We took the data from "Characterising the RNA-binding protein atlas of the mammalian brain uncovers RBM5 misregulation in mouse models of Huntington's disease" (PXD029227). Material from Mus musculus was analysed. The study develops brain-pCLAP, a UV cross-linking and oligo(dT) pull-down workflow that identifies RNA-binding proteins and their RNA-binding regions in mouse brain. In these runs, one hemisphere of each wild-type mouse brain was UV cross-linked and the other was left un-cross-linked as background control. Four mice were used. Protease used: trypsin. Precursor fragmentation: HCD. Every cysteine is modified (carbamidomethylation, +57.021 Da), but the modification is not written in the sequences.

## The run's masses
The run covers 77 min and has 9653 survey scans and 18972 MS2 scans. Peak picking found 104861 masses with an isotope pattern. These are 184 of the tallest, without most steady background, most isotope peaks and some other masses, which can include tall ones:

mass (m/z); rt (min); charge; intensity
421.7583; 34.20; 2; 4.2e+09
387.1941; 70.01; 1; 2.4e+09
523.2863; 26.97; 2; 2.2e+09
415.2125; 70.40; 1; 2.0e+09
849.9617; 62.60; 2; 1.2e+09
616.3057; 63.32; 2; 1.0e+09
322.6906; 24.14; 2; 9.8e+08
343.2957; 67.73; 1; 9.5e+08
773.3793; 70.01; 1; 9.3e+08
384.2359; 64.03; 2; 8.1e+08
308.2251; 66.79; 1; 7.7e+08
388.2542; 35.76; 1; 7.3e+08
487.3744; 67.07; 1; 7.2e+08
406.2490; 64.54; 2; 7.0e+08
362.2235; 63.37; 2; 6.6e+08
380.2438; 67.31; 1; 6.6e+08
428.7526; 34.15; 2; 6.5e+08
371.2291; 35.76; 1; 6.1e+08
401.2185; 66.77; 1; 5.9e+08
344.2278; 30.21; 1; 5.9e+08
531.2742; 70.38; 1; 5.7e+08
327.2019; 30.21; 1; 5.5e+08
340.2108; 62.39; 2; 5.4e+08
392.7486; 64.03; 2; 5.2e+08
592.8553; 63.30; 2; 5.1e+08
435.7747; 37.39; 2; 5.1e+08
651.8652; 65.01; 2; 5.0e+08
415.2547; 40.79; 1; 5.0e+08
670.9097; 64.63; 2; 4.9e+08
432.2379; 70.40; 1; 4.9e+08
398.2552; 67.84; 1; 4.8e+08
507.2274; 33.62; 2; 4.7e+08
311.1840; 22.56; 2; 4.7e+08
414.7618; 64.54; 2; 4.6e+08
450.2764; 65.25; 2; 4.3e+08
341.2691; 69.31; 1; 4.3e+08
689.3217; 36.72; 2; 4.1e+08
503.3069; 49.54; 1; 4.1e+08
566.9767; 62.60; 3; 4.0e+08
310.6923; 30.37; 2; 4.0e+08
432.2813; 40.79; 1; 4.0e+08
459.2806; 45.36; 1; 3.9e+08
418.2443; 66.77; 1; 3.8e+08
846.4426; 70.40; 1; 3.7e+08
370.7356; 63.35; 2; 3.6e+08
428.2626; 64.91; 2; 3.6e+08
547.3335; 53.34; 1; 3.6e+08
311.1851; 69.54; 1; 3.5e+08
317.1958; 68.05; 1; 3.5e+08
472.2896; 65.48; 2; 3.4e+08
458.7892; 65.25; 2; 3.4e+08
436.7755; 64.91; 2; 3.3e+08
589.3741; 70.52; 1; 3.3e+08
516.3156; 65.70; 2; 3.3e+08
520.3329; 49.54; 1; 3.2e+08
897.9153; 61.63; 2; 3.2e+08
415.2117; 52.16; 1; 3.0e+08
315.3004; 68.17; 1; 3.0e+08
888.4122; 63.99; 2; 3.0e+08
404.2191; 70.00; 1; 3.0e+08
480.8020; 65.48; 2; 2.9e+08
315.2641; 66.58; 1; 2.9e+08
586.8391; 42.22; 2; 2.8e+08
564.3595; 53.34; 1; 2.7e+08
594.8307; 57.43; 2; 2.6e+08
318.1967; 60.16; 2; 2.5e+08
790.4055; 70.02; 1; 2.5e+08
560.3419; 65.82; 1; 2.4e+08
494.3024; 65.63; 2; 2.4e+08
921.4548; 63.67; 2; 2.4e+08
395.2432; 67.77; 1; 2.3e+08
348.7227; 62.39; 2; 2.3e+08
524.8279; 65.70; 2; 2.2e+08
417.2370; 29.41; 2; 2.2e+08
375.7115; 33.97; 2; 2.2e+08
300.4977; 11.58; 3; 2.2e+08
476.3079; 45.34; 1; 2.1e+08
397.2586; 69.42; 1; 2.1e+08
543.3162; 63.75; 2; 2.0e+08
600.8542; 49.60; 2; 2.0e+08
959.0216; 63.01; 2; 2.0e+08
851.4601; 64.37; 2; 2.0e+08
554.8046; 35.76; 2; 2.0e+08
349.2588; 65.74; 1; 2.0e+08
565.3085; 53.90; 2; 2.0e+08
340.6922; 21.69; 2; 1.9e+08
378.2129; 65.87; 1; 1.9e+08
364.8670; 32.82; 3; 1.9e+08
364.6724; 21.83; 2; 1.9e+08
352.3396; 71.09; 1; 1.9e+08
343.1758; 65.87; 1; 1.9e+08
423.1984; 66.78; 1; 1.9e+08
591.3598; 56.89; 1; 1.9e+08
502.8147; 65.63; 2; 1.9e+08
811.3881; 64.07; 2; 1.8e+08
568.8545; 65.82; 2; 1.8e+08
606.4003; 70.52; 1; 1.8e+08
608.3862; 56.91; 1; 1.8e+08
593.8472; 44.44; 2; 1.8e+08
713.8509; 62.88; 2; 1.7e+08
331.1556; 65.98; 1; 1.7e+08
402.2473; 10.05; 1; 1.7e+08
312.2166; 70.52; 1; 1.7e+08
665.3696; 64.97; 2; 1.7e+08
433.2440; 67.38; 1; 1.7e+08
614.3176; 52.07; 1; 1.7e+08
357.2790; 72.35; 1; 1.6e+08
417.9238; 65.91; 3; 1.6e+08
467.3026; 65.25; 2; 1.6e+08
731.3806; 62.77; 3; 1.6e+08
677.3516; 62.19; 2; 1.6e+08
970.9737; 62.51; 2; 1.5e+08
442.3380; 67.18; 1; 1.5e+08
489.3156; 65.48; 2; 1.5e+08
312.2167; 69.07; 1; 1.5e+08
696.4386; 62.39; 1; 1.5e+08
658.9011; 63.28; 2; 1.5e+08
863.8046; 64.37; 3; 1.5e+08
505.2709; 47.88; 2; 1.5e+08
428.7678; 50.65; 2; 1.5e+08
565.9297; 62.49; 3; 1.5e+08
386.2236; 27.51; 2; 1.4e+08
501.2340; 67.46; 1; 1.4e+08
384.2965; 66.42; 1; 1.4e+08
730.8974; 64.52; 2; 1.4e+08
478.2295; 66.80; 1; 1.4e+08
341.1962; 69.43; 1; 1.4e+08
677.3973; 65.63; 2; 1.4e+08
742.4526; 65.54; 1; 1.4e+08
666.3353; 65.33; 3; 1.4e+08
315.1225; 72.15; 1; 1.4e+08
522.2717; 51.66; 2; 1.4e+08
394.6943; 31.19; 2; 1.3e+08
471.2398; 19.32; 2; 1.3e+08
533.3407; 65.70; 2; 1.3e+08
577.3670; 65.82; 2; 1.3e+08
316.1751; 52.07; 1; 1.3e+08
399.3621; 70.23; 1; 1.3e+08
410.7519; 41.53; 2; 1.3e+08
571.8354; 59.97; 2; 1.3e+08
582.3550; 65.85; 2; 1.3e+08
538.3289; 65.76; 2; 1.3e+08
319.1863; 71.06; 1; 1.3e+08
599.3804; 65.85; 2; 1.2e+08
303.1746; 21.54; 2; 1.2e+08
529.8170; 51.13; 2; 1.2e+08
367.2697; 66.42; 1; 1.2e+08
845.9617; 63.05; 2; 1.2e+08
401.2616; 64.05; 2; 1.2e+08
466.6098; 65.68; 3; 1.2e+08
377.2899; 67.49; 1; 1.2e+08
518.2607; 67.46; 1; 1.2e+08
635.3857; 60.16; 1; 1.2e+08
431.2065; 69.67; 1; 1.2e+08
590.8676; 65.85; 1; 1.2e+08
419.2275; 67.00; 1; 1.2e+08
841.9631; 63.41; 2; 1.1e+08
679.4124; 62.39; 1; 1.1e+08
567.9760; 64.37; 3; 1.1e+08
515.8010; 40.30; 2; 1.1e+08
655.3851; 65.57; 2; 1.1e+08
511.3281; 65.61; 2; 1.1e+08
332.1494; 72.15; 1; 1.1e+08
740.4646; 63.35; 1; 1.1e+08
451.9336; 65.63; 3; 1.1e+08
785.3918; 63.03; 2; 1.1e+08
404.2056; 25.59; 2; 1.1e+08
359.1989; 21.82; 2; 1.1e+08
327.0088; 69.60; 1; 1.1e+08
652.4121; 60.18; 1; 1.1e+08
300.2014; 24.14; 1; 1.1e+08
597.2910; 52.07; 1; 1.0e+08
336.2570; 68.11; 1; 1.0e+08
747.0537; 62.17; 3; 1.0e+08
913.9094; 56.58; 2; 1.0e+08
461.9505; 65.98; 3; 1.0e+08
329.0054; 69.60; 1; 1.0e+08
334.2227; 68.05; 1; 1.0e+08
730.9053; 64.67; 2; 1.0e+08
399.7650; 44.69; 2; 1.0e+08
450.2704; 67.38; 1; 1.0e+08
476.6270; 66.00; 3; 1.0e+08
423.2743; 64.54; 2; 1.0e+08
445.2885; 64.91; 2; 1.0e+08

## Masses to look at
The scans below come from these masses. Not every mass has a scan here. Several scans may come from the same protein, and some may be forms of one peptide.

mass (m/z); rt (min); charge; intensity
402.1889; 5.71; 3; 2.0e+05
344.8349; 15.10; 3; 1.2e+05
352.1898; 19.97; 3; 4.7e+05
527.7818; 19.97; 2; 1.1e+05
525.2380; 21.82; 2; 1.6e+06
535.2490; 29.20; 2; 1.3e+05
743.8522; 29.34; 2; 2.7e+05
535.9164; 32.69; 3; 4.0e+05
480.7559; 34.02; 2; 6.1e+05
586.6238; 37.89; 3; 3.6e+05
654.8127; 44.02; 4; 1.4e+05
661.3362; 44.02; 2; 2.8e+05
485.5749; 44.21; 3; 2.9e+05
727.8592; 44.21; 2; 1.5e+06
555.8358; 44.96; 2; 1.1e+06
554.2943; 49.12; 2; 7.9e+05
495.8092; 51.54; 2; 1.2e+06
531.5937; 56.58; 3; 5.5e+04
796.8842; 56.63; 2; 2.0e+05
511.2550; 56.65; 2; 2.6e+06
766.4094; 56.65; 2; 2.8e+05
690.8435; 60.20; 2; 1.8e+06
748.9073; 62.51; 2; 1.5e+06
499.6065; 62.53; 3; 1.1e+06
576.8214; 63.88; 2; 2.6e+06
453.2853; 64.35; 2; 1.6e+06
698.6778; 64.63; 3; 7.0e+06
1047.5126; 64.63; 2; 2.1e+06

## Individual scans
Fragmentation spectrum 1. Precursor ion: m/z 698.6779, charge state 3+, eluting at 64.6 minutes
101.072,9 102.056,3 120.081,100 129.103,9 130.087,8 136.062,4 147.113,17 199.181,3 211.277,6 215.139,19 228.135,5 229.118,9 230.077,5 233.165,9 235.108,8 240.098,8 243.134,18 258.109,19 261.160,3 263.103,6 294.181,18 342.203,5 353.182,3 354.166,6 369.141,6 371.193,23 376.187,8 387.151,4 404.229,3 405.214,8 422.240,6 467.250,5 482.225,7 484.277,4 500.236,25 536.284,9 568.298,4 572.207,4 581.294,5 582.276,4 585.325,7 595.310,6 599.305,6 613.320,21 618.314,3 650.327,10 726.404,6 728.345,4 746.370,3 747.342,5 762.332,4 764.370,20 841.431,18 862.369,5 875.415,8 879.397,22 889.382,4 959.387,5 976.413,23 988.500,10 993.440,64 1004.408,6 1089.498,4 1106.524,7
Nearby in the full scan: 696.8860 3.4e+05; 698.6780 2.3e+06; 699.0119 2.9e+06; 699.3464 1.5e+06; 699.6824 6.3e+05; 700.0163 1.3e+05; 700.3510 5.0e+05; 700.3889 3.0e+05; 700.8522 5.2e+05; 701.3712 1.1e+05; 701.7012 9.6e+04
Identified fragments:
ion	m/z
y1	147.11
y2	294.18
y3	422.24
y4	536.28
y5	650.33
y6	764.37
y7	879.40
y8	993.44
y9	1106.52
b2	243.13
b3	371.19
b4	500.24
b5	613.32
b6	726.40
b7	841.43
b8	988.50
y1-H2O	129.10
y1-NH3	130.09
y3-H2O	404.23
y3-NH3	405.21
y6-NH3	747.34
y7-NH3	862.37
y8-NH3	976.41
y9-NH3	1089.50
b3-H2O	353.18
b3-NH3	354.17
b4-H2O	482.23
b5-H2O	595.31
a2	215.14
a5	585.33
IN internal	228.14
LD internal	229.12
ND internal	230.08
FI-CO internal	233.17
DF-CO internal	235.11
EQ-H2O internal	240.10
EQ internal	258.11
FI internal	261.16
DF internal	263.10
ILD internal	342.20
EQE-H2O internal	369.14
LDF internal	376.19
EQE internal	387.15
QEIL internal	484.28
Imm-Q	101.07
Imm-E	102.06
Imm-F	120.08
Hits:
1) LEQEILDFINDNNNQFK, probability 0.99
From: R3H domain-containing protein 2 (R3hdm2, Q80TM6)

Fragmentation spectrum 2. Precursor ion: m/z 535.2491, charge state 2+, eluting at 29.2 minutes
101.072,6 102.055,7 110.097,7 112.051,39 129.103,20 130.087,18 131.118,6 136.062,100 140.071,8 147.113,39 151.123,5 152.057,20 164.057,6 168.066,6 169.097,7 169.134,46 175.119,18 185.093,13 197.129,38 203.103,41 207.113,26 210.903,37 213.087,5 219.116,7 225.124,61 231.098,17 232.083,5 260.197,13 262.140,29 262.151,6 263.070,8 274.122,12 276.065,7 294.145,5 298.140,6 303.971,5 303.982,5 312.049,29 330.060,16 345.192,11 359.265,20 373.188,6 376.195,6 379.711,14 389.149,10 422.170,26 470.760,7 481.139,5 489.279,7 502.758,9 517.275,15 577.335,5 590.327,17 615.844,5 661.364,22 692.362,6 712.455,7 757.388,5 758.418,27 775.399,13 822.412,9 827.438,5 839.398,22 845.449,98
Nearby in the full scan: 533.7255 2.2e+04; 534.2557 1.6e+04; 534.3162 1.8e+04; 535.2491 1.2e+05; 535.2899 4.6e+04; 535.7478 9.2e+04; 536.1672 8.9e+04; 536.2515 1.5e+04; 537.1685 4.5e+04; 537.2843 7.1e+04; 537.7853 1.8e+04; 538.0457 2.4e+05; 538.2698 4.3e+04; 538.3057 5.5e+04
Identified fragments:
ion	m/z
y1	147.11
y2	260.20
y3	359.27
y4	577.34
y5	692.36
y6	839.40
b2	231.10
y1-H2O	129.10
y1-NH3	130.09
y6-CH4SO	775.40
b2-H2O	213.09
a2	203.10
Imm-E	102.06
Hits:
1) TEM[+15.9949]DW[+31.9898]VLK, probability 0.90
From: Heterogeneous nuclear ribonucleoprotein F (Hnrnpf, Q9Z2X1)

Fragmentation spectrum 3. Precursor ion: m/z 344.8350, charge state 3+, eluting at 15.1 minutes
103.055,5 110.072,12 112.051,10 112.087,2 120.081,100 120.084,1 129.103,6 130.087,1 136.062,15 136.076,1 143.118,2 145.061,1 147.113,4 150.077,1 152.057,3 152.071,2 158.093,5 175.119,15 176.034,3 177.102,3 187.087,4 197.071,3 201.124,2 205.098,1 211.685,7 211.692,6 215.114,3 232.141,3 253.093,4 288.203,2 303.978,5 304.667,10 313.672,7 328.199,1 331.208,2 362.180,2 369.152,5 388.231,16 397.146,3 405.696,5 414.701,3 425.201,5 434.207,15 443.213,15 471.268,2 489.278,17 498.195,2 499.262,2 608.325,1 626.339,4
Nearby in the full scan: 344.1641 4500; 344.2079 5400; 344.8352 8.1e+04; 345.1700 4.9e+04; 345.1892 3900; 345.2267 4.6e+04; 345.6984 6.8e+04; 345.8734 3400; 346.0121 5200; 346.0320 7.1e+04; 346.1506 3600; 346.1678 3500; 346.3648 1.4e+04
Identified fragments:
ion	m/z
y1	175.12
y2	232.14
y3	331.21
y4	388.23
y5	489.28
y6	626.34
y6(2+)	313.67
y8(2+)	414.70
y9(2+)	443.21
b2	205.10
y1-NH3	158.09
y2-NH3	215.11
y5-H2O	471.27
y6-H2O	608.33
y6-H2O(2+)	304.67
y7-H2O(2+)	362.18
y8-H2O(2+)	405.70
y9-H2O(2+)	434.21
b2-H2O	187.09
a2	177.10
GS internal	145.06
DH internal	253.09
GSDH internal	397.15
Imm-H	110.07
Imm-R-NH3	112.09
Imm-F	120.08
Hits:
1) FGSDHTGVGR, probability 0.99
From: Shiftless antiviral inhibitor of ribosomal frameshifting protein homolog (Shfl, Q8CAK3)

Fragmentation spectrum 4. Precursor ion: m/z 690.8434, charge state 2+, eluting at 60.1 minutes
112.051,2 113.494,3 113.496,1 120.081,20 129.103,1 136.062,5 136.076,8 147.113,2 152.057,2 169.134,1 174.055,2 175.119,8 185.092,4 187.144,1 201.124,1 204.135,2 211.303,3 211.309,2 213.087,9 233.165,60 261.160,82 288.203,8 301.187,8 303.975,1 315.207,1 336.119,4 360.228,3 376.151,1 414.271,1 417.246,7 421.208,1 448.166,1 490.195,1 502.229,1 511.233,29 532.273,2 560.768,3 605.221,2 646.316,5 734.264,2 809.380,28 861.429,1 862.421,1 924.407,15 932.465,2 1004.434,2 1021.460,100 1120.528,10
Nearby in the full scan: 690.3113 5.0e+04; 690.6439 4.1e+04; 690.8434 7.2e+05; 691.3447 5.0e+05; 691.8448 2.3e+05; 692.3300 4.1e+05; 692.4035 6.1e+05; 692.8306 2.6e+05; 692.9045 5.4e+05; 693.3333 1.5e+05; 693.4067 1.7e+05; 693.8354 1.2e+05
Identified fragments:
ion	m/z
y1	175.12
y2	288.20
y3	417.25
y4	532.27
y5	646.32
y6	809.38
y7	924.41
y8	1021.46
y8(2+)	511.23
y9	1120.53
y9(2+)	560.77
b2	261.16
b3	360.23
y8-NH3	1004.43
y8-H2O(2+)	502.23
a2	233.17
PD-CO internal	185.09
PD internal	213.09
PDY internal	376.15
PDYN internal	490.20
PDYND internal	605.22
PDYNDE internal	734.26
Imm-F	120.08
Imm-Y	136.08
Hits:
1) FLVPDYNDEIR, probability 0.99
From: KH domain-containing, RNA-binding, signal transduction-associated protein 2 (Khdrbs2, Q9WU01)

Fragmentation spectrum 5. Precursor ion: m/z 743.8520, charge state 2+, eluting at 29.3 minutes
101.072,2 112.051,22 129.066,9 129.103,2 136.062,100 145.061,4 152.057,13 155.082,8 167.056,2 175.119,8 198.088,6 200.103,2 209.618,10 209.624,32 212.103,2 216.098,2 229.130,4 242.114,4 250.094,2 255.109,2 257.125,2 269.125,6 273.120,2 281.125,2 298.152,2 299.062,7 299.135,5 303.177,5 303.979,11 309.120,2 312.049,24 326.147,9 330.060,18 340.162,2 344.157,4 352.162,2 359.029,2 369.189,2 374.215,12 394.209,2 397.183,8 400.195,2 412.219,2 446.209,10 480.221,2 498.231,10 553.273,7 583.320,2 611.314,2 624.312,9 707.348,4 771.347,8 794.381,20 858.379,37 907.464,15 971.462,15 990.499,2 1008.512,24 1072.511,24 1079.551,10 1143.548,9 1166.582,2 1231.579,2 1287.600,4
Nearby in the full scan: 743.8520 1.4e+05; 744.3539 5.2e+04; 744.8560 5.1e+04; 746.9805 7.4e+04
Identified fragments:
ion	m/z
y1	175.12
y3	303.18
y4	374.22
y7	771.35
y8	858.38
y9	971.46
y10	1072.51
y11	1143.55
y13	1287.60
b2	129.07
b3	200.10
b4	257.13
b5	344.16
y2-NH3	229.13
b5-H2O	326.15
b6-H2O	397.18
b7-H2O	498.23
b8-H2O	611.31
a2	101.07
AGS-H2O internal	198.09
AGS internal	216.10
GAGS internal	273.12
Hits:
1) AGAGSATLSM[+31.9898]AYAGAR, probability 0.85
2) another sequence or form, probability 0.15
From: Malate dehydrogenase, mitochondrial (Mdh2, P08249)

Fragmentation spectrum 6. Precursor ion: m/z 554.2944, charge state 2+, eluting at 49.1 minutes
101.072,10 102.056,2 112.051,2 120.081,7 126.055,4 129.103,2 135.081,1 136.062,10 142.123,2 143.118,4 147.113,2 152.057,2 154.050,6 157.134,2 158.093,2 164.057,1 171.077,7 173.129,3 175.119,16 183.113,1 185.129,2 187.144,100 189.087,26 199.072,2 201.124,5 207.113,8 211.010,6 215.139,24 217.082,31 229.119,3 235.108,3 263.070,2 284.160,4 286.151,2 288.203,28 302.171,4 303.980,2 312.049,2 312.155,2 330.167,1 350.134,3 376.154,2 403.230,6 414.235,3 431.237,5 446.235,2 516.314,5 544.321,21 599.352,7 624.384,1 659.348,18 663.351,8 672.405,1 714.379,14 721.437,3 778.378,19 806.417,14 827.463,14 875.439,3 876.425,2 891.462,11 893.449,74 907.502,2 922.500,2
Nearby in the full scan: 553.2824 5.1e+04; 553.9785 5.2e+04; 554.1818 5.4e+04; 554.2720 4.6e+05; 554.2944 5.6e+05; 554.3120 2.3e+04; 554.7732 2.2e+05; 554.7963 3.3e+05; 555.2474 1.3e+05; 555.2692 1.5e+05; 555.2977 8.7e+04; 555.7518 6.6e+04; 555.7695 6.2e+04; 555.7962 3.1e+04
Identified fragments:
ion	m/z
y1	175.12
y3	431.24
y4	544.32
y5	659.35
y6	806.42
y7	893.45
b2	215.14
b3	302.17
y1-NH3	158.09
y2-NH3	286.15
y7-H2O	875.44
y7-NH3	876.43
b3-H2O	284.16
a2	187.14
LS-CO internal	173.13
LS-H2O internal	183.11
LS internal	201.12
SF-CO internal	207.11
DL internal	229.12
SF internal	235.11
SFD internal	350.13
Imm-Q	101.07
Imm-F	120.08
Hits:
1) TLSFDLQQR, probability 0.99
From: N-terminal EF-hand calcium-binding protein 2 (Necab2, Q91ZP9)
Likely interfering peptide: SELDM[+15.9949]LDIR, charge 2, m/z 554.27; its peaks: b2 217.08, y2 288.20, b3 330.17, y3 403.23, y4 516.31, y5 663.35, y6 778.38, y7 891.46

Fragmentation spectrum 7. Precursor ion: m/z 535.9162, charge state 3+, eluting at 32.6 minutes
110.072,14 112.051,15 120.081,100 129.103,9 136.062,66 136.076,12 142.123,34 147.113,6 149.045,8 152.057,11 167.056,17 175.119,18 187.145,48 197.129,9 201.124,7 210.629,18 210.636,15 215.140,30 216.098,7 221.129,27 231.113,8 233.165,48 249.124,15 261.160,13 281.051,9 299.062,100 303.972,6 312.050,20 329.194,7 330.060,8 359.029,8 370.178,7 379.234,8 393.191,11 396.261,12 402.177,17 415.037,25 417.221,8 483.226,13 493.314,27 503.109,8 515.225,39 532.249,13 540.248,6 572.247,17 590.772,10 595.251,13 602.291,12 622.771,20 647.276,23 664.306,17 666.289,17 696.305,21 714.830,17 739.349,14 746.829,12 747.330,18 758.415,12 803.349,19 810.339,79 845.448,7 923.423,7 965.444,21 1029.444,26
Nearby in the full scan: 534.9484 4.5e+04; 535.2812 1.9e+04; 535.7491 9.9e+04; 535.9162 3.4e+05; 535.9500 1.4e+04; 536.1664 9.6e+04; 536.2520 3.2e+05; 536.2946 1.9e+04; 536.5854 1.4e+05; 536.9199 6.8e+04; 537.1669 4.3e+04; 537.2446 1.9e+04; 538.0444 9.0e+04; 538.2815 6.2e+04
Identified fragments:
ion	m/z
y1	175.12
y3	393.19
y5	595.25
y6	666.29
y7	803.35
y7(2+)	402.18
y9	1029.44
y9(2+)	515.23
y10(2+)	572.25
y11(2+)	622.77
y12(2+)	696.31
y13(2+)	746.83
b2	215.14
y3-CH4SO	329.19
y6-CH4SO	602.29
y7-CH4SO	739.35
y7-CH4SO(2+)	370.18
y9-CH4SO	965.44
y9-CH4SO(2+)	483.23
y10-CH4SO(2+)	540.25
y11-CH4SO(2+)	590.77
y12-CH4SO(2+)	664.31
y13-CH4SO(2+)	714.83
b2-H2O	197.13
b8-NH3	923.42
a2	187.15
Imm-H	110.07
Imm-F	120.08
y13(2+) iso1	747.33
Hits:
1) ITFTNPEHASDAM[+15.9949]R, probability 0.99
From: RNA-binding protein 3 (Rbm3, O89086)

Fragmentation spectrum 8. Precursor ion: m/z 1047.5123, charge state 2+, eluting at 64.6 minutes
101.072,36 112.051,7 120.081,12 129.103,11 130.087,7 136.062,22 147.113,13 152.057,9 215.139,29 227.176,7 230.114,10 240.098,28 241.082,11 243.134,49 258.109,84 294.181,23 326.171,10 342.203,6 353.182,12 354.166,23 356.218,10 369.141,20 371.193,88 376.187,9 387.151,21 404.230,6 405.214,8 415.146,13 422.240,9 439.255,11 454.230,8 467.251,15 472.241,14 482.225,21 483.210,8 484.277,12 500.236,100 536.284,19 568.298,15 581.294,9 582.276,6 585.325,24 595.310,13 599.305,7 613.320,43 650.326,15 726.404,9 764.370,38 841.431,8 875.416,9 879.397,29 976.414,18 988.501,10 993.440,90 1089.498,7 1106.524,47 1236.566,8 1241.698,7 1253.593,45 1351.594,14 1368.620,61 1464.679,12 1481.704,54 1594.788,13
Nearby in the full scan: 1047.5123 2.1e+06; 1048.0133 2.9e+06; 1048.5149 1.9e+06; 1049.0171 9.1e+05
Same neutral mass as scan 1, in a different charge state and at about the same time. Recurring here: that scan's y2, y3, y4, y5, y6, y7, y8 and y9.
Identified fragments:
ion	m/z
y1	147.11
y2	294.18
y3	422.24
y4	536.28
y5	650.33
y6	764.37
y7	879.40
y8	993.44
y9	1106.52
y10	1253.59
y11	1368.62
y12	1481.70
y13	1594.79
b2	243.13
b3	371.19
b4	500.24
b5	613.32
b6	726.40
b7	841.43
b8	988.50
y1-H2O	129.10
y1-NH3	130.09
y3-H2O	404.23
y3-NH3	405.21
y8-NH3	976.41
y9-NH3	1089.50
y10-NH3	1236.57
y11-NH3	1351.59
y12-NH3	1464.68
b3-H2O	353.18
b3-NH3	354.17
b4-H2O	482.23
b4-NH3	483.21
b5-H2O	595.31
a2	215.14
a4	472.24
a5	585.33
IL internal	227.18
EQ-CO internal	230.11
EQ-H2O internal	240.10
EQ internal	258.11
ILD internal	342.20
EIL internal	356.22
EQE-H2O internal	369.14
LDF internal	376.19
EQE internal	387.15
QEIL internal	484.28
Imm-Q	101.07
Imm-F	120.08
Hits:
1) LEQEILDFINDNNNQFK, probability 0.99
From: R3H domain-containing protein 2 (R3hdm2, Q80TM6)

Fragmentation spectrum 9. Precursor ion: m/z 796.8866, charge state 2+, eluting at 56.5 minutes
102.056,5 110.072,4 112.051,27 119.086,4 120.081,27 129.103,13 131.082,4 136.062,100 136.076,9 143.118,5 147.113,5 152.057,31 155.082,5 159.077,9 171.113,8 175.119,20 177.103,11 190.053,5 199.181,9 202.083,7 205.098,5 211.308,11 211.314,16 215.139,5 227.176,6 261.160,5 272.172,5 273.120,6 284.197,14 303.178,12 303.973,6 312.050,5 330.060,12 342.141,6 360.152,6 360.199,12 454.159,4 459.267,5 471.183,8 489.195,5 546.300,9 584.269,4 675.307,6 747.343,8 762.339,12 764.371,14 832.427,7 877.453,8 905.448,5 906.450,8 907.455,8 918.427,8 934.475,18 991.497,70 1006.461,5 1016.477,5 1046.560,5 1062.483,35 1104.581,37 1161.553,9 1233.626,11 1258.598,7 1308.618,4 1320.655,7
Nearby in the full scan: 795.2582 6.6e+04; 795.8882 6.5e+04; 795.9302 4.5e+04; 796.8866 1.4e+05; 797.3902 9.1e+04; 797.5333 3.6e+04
Identified fragments:
ion	m/z
y1	175.12
y2	303.18
y3	360.20
y4	459.27
y5	546.30
y6	764.37
y7	877.45
y8	934.48
y9	991.50
y10	1104.58
y11	1233.63
y12	1320.66
b2	159.08
b3	273.12
b4	360.15
b5	489.20
y6-NH3	747.34
b4-H2O	342.14
b5-H2O	471.18
b6-H2O	584.27
a2	131.08
Imm-E	102.06
Hits:
1) SANSELGGIW[+31.9898]SVGQR, probability 0.90
From: COP9 signalosome complex subunit 8 (Cops8, Q8VBV7)

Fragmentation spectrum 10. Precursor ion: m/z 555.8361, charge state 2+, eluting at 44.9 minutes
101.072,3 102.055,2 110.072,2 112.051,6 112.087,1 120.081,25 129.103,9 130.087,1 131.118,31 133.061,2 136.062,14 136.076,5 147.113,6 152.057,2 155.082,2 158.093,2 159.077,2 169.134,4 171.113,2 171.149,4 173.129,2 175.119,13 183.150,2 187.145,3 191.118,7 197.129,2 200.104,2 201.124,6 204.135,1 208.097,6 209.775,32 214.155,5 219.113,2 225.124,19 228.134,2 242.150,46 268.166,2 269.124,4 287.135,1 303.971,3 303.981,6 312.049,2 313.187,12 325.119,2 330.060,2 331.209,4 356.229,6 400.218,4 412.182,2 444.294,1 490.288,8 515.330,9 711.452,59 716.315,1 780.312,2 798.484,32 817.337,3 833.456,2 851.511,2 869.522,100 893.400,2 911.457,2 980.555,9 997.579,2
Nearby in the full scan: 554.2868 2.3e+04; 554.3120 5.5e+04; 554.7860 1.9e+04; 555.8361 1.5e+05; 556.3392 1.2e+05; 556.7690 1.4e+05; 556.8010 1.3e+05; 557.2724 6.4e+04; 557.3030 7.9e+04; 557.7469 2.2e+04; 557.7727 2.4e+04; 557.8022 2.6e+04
Identified fragments:
ion	m/z
y1	175.12
y3	331.21
y4	444.29
y5	515.33
y7	711.45
y7(2+)	356.23
y8	798.48
y9	869.52
y10	997.58
b2	242.15
b3	313.19
b4	400.22
y1-NH3	158.09
y9-H2O	851.51
y10-NH3	980.56
y10-H2O(2+)	490.29
b2-NH3	225.12
a2	214.16
AS internal	159.08
PV-CO internal	169.13
VA internal	171.11
PV internal	197.13
QA internal	200.10
PVA internal	268.17
QAS-H2O internal	269.12
QAS internal	287.14
Imm-Q	101.07
Imm-R-NH3	112.09
Hits:
1) LQASPVALGVR, probability 0.99
From: Activator of 90 kDa heat shock protein ATPase homolog 2 (Ahsa2, Q8N9S3)

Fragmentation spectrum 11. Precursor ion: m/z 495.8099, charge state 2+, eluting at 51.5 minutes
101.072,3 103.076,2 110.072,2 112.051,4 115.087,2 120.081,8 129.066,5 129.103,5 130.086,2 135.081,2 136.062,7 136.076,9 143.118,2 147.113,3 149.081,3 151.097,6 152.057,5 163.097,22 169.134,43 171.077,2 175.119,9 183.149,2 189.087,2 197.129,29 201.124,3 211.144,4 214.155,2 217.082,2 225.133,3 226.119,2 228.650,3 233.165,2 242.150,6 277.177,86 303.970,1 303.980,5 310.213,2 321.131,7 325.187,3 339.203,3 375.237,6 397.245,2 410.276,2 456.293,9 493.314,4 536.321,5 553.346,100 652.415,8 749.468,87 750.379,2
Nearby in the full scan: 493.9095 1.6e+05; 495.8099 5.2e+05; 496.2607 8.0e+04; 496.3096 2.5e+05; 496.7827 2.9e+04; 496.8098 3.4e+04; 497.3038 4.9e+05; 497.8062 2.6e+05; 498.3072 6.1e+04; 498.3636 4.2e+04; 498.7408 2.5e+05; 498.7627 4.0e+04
Identified fragments:
ion	m/z
y1	175.12
y4	456.29
y5	553.35
y5(2+)	277.18
y6	652.42
y7	749.47
y7(2+)	375.24
b2	129.07
b3	242.15
b4	339.20
y5-NH3	536.32
a2	101.07
a3	214.16
PV-CO internal	169.13
LP-CO internal	183.15
PV internal	197.13
LP internal	211.14
LPV internal	310.21
Hits:
1) GALPVPPIAR, probability 0.99
From: KH domain-containing, RNA-binding, signal transduction-associated protein 2 (Khdrbs2, Q9WU01)

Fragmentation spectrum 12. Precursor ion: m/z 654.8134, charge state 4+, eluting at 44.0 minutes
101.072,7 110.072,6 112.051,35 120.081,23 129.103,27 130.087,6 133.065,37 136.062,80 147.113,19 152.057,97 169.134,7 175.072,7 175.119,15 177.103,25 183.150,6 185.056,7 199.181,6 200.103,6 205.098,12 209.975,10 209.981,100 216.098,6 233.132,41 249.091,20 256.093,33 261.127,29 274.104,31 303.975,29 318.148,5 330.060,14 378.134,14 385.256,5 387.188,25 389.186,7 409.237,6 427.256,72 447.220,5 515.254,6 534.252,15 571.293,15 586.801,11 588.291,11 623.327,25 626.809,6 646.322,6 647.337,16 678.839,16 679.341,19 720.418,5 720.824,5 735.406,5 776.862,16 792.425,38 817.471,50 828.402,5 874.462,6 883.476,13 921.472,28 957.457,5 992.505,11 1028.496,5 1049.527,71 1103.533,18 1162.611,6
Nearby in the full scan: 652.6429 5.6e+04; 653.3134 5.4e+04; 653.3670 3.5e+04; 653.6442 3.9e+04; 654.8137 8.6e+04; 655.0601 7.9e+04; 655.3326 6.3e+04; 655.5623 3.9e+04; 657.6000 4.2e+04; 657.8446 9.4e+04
Identified fragments:
ion	m/z
y1	147.11
y8	957.46
y9	1028.50
y10(2+)	571.29
y12(2+)	678.84
y15(2+)	828.40
b3	274.10
b4	387.19
y1-H2O	129.10
y1-NH3	130.09
y11-NH3(2+)	626.81
b2-H2O	185.06
b3-H2O	256.09
a2	175.07
Imm-Q	101.07
Imm-H	110.07
y12(2+) iso1	679.34
Hits:
1) DSALIQM[+15.9949]ADGNQSQLAM[+15.9949]NHLNGQK, probability 0.90
From: Polypyrimidine tract-binding protein 2 (Ptbp2, Q91Z31)
Likely interfering peptide: M[+15.9949]LGAEGGEGFVVK, charge 2, m/z 655.33; its peaks: b2 261.13, b3 318.15, b4 389.19, y7 735.41, y8 792.43, y9 921.47, y10 992.51, y11 1049.53, y12 1162.61

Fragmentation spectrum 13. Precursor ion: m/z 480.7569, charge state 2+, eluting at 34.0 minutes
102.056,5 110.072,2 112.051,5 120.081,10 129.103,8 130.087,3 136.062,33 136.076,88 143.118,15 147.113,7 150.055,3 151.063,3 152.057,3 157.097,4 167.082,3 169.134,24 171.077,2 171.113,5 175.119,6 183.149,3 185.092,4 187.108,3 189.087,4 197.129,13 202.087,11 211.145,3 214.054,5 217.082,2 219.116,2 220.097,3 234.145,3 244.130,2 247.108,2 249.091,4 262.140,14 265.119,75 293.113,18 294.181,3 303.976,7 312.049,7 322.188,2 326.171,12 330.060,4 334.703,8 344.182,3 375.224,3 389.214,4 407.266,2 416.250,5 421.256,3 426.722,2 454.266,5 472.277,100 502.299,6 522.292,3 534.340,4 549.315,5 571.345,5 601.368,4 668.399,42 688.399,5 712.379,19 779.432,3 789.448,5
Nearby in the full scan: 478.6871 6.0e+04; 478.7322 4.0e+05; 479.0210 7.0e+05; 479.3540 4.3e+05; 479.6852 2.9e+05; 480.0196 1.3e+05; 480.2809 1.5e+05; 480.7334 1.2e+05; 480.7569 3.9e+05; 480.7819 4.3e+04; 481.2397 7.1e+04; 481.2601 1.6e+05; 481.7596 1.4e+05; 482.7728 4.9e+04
Identified fragments:
ion	m/z
y1	147.11
y2	262.14
y3	375.22
y4	472.28
y5	571.35
y6	668.40
y6(2+)	334.70
b2	293.11
y1-H2O	129.10
y1-NH3	130.09
y2-H2O	244.13
y4-H2O	454.27
y7-H2O	779.43
a2	265.12
PV-CO internal	169.13
PL-CO internal	183.15
PV internal	197.13
PL internal	211.15
PVP internal	294.18
EPV internal	326.17
PVPL internal	407.27
PVPLD internal	522.29
Imm-E	102.06
Imm-Y	136.08
Hits:
1) YEPVPLDK, probability 0.99
From: Shiftless antiviral inhibitor of ribosomal frameshifting protein homolog (Shfl, Q8CAK3)
Likely interfering peptide: GLTSVINQK, charge 2, m/z 480.28; its peaks: b2 171.11, y3 389.21, y4 502.30, y5 601.37, y6 688.40, y7 789.45

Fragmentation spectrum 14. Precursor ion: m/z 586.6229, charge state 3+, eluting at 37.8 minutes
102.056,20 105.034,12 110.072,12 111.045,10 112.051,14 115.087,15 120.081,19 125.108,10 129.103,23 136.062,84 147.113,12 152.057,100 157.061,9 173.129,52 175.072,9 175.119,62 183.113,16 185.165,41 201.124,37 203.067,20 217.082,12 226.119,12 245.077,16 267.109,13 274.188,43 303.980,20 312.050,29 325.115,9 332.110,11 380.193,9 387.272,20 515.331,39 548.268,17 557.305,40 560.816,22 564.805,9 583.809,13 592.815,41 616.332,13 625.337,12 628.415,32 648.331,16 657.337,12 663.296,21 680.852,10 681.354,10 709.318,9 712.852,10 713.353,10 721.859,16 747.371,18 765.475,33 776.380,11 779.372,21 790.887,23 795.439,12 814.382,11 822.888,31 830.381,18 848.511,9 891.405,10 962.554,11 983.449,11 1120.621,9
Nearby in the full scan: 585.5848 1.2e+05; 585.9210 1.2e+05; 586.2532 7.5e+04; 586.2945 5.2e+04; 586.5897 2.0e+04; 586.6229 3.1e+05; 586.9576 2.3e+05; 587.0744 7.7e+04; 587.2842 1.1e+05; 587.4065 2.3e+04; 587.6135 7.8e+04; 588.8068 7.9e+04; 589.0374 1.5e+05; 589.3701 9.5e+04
Identified fragments:
ion	m/z
y1	175.12
y2	274.19
y3	387.27
y4	515.33
y5	628.42
y6	765.48
y10(2+)	592.82
y11(2+)	657.34
y12(2+)	721.86
y13(2+)	779.37
y14(2+)	822.89
b2	201.12
y7-CH4SO	848.51
y8-CH4SO	962.55
y10-CH4SO	1120.62
y10-CH4SO(2+)	560.82
y10-H2O(2+)	583.81
y11-CH4SO(2+)	625.34
y11-H2O(2+)	648.33
y12-H2O(2+)	712.85
y13-CH4SO(2+)	747.37
y14-CH4SO(2+)	790.89
y14-NH3(2+)	814.38
b2-H2O	183.11
a2	173.13
SDE internal	332.11
Imm-E	102.06
Imm-H	110.07
y12-H2O(2+) iso1	713.35
Hits:
1) LSDEEGTNM[+15.9949]HLQLVR, probability 0.99
From: N-terminal EF-hand calcium-binding protein 2 (Necab2, Q91ZP9)

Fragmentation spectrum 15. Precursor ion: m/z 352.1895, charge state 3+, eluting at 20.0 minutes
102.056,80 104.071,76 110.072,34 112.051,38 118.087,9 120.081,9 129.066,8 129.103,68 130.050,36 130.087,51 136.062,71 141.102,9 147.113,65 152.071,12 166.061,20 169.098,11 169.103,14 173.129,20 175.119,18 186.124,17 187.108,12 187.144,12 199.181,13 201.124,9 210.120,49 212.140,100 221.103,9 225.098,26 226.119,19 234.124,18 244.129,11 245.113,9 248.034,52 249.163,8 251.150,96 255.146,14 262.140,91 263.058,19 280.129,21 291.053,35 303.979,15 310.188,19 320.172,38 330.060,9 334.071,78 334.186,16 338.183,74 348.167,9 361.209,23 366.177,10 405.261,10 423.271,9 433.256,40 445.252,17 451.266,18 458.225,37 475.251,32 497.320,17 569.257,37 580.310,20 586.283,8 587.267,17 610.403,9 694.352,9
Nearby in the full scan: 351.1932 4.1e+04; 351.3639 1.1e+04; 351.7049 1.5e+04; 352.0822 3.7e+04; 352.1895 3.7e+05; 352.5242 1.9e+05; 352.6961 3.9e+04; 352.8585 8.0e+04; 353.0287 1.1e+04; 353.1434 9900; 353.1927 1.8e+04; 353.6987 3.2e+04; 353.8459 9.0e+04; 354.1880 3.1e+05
Identified fragments:
ion	m/z
y1	147.11
y2	262.14
y3	361.21
y4	475.25
b2	251.15
b3	338.18
b4	451.27
b5	580.31
b6	694.35
y1-H2O	129.10
y1-NH3	130.09
y2-H2O	244.13
y2-NH3	245.11
y4-NH3	458.23
y5-H2O	586.28
y5-NH3	587.27
b3-H2O	320.17
b4-H2O	433.26
a3	310.19
a4	423.27
Imm-E	102.06
Imm-H	110.07
Hits:
1) IHSLENVDK, probability 0.99
From: Spectrin beta chain (Sptbn4, Q8VIE5)

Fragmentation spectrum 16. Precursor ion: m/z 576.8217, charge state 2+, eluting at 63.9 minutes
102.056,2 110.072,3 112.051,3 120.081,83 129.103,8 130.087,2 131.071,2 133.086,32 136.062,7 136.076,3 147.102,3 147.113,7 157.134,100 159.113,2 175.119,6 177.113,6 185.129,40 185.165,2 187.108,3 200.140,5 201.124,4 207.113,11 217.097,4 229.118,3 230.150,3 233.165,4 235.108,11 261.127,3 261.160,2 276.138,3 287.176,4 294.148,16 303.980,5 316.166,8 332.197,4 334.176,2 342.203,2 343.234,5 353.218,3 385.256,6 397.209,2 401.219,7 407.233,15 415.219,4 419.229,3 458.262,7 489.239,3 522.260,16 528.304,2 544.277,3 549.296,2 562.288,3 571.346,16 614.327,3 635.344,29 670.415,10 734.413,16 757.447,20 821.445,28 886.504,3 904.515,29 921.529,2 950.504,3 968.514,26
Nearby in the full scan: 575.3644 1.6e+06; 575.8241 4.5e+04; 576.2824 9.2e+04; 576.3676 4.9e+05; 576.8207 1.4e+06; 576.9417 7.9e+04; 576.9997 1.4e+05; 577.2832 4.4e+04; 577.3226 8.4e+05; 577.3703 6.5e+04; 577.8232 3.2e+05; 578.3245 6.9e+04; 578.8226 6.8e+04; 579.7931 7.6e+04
Identified fragments:
ion	m/z
y1	147.11
y2	294.15
y3	407.23
y4	522.26
y5	635.34
y6	734.41
y7	821.45
y8	968.51
b2	185.13
b3	332.20
b4	419.23
y1-H2O	129.10
y1-NH3	130.09
y2-CH4SO	230.15
y2-H2O	276.14
y3-CH4SO	343.23
y4-CH4SO	458.26
y5-CH4SO	571.35
y6-CH4SO	670.42
y7-CH4SO	757.45
y8-CH4SO	904.52
y8-H2O	950.50
b4-H2O	401.22
a2	157.13
SV-CO internal	159.11
SV internal	187.11
LD-CO internal	201.12
FS-CO internal	207.11
FS-H2O internal	217.10
LD internal	229.12
IF-CO internal	233.17
FS internal	235.11
LM[+15.9949] internal	261.13
IF internal	261.16
FSV-H2O internal	316.17
FSV internal	334.18
LDL internal	342.20
SVLD internal	415.22
LDLM[+15.9949] internal	489.24
Imm-F	120.08
Hits:
1) AIFSVLDLM[+15.9949]K, probability 0.99
From: T-complex protein 11-like protein 1 (Tcp11l1, Q8BTG3)

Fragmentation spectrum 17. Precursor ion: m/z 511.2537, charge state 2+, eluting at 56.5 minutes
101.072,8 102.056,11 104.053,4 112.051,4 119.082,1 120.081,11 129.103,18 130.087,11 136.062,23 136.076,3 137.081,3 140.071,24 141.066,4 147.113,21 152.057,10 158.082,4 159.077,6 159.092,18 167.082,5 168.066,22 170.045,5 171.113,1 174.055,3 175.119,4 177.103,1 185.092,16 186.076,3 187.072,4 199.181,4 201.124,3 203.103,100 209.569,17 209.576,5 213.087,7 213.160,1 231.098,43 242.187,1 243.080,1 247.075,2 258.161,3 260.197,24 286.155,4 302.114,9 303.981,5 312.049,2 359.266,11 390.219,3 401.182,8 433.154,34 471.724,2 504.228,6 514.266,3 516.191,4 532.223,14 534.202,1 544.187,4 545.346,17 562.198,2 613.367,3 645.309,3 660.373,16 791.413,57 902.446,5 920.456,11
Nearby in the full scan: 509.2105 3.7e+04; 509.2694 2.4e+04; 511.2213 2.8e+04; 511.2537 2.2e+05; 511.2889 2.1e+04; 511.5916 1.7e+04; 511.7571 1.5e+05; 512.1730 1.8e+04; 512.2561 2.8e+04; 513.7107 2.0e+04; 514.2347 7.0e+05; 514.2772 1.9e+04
Against scan 2, this peptide measures about 47.99 Da lighter. The peaks in common include scan 2's b2, y1, y2 and y3. Moved by the same mass: that scan's y6 to 791.41.
Identified fragments:
ion	m/z
y1	147.11
y2	260.20
y3	359.27
y4	545.35
y5	660.37
y6	791.41
y7	920.46
b2	231.10
y1-H2O	129.10
y1-NH3	130.09
y2-H2O	242.19
y7-H2O	902.45
b2-H2O	213.09
a2	203.10
VL internal	213.16
MD internal	247.08
WV-CO internal	258.16
WV internal	286.16
DW internal	302.11
DWV internal	401.18
MDW internal	433.15
DWVL internal	514.27
MDWV internal	532.22
EMDW internal	562.20
Imm-E	102.06
Imm-M	104.05
Imm-W	159.09
Hits:
1) TEMDWVLK, probability 0.99
From: Heterogeneous nuclear ribonucleoprotein F (Hnrnpf, Q9Z2X1)

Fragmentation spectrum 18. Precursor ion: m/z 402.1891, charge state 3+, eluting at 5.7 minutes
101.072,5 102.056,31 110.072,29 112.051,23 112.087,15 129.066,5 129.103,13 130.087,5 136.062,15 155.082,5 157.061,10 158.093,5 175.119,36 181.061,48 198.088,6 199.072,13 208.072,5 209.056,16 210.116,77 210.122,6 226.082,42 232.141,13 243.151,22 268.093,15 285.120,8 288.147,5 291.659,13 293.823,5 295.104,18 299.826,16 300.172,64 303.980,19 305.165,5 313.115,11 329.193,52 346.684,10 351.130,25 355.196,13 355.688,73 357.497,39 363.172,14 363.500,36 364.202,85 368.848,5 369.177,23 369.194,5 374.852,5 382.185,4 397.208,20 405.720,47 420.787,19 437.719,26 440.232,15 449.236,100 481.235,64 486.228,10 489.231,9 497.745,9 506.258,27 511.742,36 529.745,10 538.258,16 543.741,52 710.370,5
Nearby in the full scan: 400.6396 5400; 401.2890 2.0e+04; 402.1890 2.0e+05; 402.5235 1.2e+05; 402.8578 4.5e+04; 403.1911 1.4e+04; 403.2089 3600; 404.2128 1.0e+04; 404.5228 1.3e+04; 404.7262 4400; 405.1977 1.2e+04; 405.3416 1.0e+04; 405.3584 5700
Identified fragments:
ion	m/z
y1	175.12
y2	232.14
y3	329.19
y4(2+)	243.15
y5(2+)	300.17
y6(2+)	364.20
y7(2+)	437.72
y8(2+)	481.24
y9(2+)	538.26
y1-NH3	158.09
y5-NH3(2+)	291.66
y6-NH3	710.37
y6-NH3(2+)	355.69
y7-CH4SO(2+)	405.72
y8-CH4SO(2+)	449.24
y9-CH4SO(2+)	506.26
y9-NH3(2+)	529.75
b2-H2O	226.08
b3-H2O	313.12
a1	102.06
Imm-Q	101.07
Imm-R-NH3	112.09
Hits:
1) ENSM[+15.9949]QNRPGR, probability 0.99
From: Tudor domain-containing protein 3 (Tdrd3, Q91W18)

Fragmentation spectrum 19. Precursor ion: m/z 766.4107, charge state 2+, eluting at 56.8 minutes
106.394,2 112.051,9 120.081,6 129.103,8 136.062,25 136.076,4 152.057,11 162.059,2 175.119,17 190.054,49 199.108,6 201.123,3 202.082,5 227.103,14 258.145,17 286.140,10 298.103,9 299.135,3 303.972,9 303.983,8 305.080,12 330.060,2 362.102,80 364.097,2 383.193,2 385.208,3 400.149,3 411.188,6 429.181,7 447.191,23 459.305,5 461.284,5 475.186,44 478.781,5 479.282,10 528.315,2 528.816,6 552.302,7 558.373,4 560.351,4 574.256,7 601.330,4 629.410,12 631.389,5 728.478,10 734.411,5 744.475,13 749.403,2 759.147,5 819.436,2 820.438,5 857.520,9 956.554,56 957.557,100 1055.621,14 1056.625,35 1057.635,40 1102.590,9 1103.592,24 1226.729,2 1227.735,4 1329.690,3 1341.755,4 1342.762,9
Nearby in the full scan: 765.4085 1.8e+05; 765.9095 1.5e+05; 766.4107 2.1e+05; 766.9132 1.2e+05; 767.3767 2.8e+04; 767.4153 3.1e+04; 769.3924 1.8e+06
Identified fragments:
ion	m/z
y1	175.12
y4	459.31
y5	558.37
y6	629.41
y7	728.48
y8	857.52
y10	1057.64
y12	1227.74
y13	1342.76
b1	190.05
b2	305.08
b3	362.10
b4	475.19
b5	574.26
b3-CH4SO	298.10
b4-CH4SO	411.19
a1	162.06
a4	447.19
p-CH4SO(2+)	734.41
DGI internal	286.14
DGIV internal	385.21
Hits:
1) [+42.0106]-M[+15.9949]DGIVTEVAVGVKR, probability 0.99
From: Polypyrimidine tract-binding protein 2 (Ptbp2, Q91Z31)

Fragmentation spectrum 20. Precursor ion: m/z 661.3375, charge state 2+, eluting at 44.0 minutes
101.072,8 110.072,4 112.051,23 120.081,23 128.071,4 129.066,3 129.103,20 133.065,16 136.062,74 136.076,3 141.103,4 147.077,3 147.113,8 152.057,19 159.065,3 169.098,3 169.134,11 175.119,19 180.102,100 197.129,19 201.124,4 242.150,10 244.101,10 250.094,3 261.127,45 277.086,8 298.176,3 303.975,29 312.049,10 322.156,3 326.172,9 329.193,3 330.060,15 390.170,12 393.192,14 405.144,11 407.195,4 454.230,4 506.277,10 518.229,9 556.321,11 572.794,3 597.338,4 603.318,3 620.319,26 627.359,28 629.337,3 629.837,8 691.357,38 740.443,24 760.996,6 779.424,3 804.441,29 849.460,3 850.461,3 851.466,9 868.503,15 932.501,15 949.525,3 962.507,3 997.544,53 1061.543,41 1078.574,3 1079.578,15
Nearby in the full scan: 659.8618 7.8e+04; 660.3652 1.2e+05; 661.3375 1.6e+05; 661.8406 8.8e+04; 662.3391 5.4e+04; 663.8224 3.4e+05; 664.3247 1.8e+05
Identified fragments:
ion	m/z
y1	175.12
y2	322.16
y3	393.19
y4	506.28
y5	620.32
y6	691.36
y7	804.44
y8	932.50
y9	1061.54
b2	261.13
b3	390.17
b4	518.23
y3-CH4SO	329.19
y5-CH4SO	556.32
y6-CH4SO	627.36
y7-CH4SO	740.44
y8-CH4SO	868.50
y9-CH4SO	997.54
b2-CH4SO	197.13
b3-CH4SO	326.17
b4-CH4SO	454.23
p-CH4SO(2+)	629.34
M[+15.9949]EQ internal	405.14
Imm-Q	101.07
Hits:
1) LM[+15.9949]EQLANIAM[+15.9949]R, probability 0.50
2) LM[+15.9949]EQLANLAM[+15.9949]R, probability 0.50
From: TBC1 domain family member 9 (Tbc1d9, Q3UYK3) (or a close relative)

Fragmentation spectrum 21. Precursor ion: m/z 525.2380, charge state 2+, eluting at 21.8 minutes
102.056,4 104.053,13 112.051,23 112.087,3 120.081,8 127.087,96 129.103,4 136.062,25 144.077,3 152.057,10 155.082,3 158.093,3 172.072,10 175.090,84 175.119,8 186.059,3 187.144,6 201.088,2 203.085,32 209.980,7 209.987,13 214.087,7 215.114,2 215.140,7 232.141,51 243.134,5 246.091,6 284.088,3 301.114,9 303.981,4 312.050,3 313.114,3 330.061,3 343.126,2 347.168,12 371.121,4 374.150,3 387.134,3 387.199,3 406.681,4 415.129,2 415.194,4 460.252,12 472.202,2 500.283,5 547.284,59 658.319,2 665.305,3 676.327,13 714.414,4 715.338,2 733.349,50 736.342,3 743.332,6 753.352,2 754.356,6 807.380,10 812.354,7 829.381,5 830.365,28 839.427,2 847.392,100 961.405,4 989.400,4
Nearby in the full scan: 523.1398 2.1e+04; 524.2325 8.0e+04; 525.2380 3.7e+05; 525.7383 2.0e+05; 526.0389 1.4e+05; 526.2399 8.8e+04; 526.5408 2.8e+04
Identified fragments:
ion	m/z
y1	175.12
y2	232.14
y3	347.17
y4	460.25
y5	547.28
y6	676.33
y7	733.35
y8	847.39
b2	203.09
b4	374.15
y1-NH3	158.09
y2-NH3	215.11
y6-H2O	658.32
y7-H2O	715.34
y8-H2O	829.38
y8-NH3	830.37
y8-H2O(2+)	415.19
y9-NH3	961.41
a2	175.09
NG-CO internal	144.08
NG internal	172.07
MN internal	246.09
NGE internal	301.11
Imm-E	102.06
Imm-M	104.05
Imm-R-NH3	112.09
Hits:
1) AMNGESLDGR, probability 0.99
From: RNA-binding protein 3 (Rbm3, O89086)

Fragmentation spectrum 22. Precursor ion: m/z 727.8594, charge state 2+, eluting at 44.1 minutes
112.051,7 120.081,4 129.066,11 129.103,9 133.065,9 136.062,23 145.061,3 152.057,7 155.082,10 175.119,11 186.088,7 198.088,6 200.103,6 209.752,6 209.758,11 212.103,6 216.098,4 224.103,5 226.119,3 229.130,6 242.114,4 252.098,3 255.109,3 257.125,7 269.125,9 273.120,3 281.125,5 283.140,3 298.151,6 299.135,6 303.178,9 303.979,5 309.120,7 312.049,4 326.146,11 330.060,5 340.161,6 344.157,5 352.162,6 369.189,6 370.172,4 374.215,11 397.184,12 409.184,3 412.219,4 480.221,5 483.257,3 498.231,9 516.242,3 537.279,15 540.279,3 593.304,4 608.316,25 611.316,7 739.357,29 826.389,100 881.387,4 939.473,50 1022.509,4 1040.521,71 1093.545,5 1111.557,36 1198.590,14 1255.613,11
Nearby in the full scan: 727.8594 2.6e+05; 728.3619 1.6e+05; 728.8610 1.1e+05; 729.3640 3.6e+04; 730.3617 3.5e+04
Compared with scan 5, this peptide measures about 31.99 Da lighter. Shared peaks include scan 5's b2, b3, b4, b5, y1, y3 and y4. Shifted by that mass: that scan's y7 to 739.36, y8 to 826.39, y9 to 939.47, y10 to 1040.52, y11 to 1111.56.
Identified fragments:
ion	m/z
y1	175.12
y3	303.18
y4	374.22
y5	537.28
y6	608.32
y7	739.36
y8	826.39
y9	939.47
y10	1040.52
y11	1111.56
y12	1198.59
y13	1255.61
b2	129.07
b3	200.10
b4	257.13
b5	344.16
b7	516.24
y2-NH3	229.13
y10-H2O	1022.51
y11-H2O	1093.55
b5-H2O	326.15
b6-H2O	397.18
b7-H2O	498.23
b8-H2O	611.32
GS internal	145.06
GAG internal	186.09
AGS-H2O internal	198.09
AGS internal	216.10
GAGS internal	273.12
Hits:
1) AGAGSATLSMAYAGAR, probability 0.99
From: Malate dehydrogenase, mitochondrial (Mdh2, P08249)

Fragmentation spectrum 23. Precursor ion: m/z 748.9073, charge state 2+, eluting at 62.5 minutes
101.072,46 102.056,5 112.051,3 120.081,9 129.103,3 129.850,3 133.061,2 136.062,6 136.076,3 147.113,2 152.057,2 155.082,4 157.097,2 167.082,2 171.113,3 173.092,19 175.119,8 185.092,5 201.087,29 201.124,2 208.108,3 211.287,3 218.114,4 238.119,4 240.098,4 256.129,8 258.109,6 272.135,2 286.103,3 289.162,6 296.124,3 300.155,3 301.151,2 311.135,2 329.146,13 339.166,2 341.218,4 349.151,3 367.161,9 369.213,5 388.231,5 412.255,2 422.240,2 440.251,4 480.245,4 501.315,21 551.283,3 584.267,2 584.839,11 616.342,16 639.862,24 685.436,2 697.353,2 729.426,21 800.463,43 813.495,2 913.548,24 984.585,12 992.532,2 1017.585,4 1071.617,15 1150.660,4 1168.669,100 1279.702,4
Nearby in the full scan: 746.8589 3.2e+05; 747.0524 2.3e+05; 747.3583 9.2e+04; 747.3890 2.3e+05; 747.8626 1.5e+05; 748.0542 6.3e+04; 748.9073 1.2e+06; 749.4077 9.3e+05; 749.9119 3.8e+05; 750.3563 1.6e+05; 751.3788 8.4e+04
Identified fragments:
ion	m/z
y1	175.12
y2	289.16
y3	388.23
y4	501.32
y5	616.34
y6	729.43
y7	800.46
y8	913.55
y9	984.59
y10	1071.62
y11	1168.67
y11(2+)	584.84
b2	201.09
b3	329.15
b6	584.27
b7	697.35
y2-NH3	272.14
y11-H2O	1150.66
y12-NH3	1279.70
y12-H2O(2+)	639.86
b3-H2O	311.14
a2	173.09
a3	301.15
PS-CO internal	157.10
PS-H2O internal	167.08
PS internal	185.09
PSA-H2O internal	238.12
EQ-H2O internal	240.10
PSA internal	256.13
EQ internal	258.11
ALD internal	300.16
PSAL internal	369.21
PSALA internal	440.25
Imm-Q	101.07
Imm-E	102.06
Hits:
1) AEQPSALALDLVNR, probability 0.99
From: Low-density lipoprotein receptor-related protein 1B (Lrp1b, Q9JI18)

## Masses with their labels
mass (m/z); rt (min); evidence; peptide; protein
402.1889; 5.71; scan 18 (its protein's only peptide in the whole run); ENSM[+15.9949]QNRPGR; Tdrd3 (rests on one peptide)
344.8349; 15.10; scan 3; FGSDHTGVGR; Shfl
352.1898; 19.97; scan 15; IHSLENVDK; Sptbn4
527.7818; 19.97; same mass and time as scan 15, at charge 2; IHSLENVDK; Sptbn4
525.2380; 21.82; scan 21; AMNGESLDGR; Rbm3
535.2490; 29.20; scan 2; TEM[+15.9949]DW[+31.9898]VLK; Hnrnpf
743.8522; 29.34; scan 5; AGAGSATLSM[+31.9898]AYAGAR; Mdh2
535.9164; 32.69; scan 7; ITFTNPEHASDAM[+15.9949]R; Rbm3
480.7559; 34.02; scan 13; YEPVPLDK; Shfl
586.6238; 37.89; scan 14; LSDEEGTNM[+15.9949]HLQLVR; Necab2
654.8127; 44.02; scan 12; DSALIQM[+15.9949]ADGNQSQLAM[+15.9949]NHLNGQK; Ptbp2
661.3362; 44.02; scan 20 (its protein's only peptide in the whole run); LM[+15.9949]EQLANIAM[+15.9949]R (I or L uncertain); Tbc1d9 (or a close relative) (rests on one peptide)
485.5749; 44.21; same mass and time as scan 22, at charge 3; AGAGSATLSMAYAGAR; Mdh2
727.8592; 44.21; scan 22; AGAGSATLSMAYAGAR; Mdh2
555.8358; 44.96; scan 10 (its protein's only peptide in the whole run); LQASPVALGVR; Ahsa2 (rests on one peptide)
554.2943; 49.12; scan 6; TLSFDLQQR; Necab2
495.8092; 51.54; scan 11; GALPVPPIAR; Khdrbs2
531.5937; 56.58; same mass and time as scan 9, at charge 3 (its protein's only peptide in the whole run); SANSELGGIW[+31.9898]SVGQR; Cops8 (rests on one peptide)
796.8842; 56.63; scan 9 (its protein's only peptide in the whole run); SANSELGGIW[+31.9898]SVGQR; Cops8 (rests on one peptide)
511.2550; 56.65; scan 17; TEMDWVLK; Hnrnpf
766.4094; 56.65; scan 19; [+42.0106]-M[+15.9949]DGIVTEVAVGVKR; Ptbp2
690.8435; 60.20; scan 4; FLVPDYNDEIR; Khdrbs2
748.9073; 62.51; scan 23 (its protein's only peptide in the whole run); AEQPSALALDLVNR; Lrp1b (rests on one peptide)
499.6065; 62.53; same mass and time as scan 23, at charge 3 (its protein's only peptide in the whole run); AEQPSALALDLVNR; Lrp1b (rests on one peptide)
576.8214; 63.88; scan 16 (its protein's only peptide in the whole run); AIFSVLDLM[+15.9949]K; Tcp11l1 (rests on one peptide)
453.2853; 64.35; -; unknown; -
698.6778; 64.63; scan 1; LEQEILDFINDNNNQFK; R3hdm2
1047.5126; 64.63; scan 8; LEQEILDFINDNNNQFK; R3hdm2

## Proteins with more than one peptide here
- Scans 3 and 13: 2 peptides of Shiftless antiviral inhibitor of ribosomal frameshifting protein homolog (Shfl, Q8CAK3). These scans cover residues 35-44 and 139-146 of its 290 residues.
- Scans 4 and 11: 2 peptides of KH domain-containing, RNA-binding, signal transduction-associated protein 2 (Khdrbs2, Q9WU01). These scans cover residues 158-168 and 231-240 of its 349 residues.
- Scans 6 and 14: 2 peptides of N-terminal EF-hand calcium-binding protein 2 (Necab2, Q91ZP9). These scans cover residues 269-292 of its 389 residues.
- Scans 7 and 21: 2 peptides of RNA-binding protein 3 (Rbm3, O89086). These scans cover residues 52-75 of its 153 residues.
- Scans 12 and 19: 2 peptides of Polypyrimidine tract-binding protein 2 (Ptbp2, Q91Z31). These scans cover residues 1-14 and 376-399 of its 531 residues.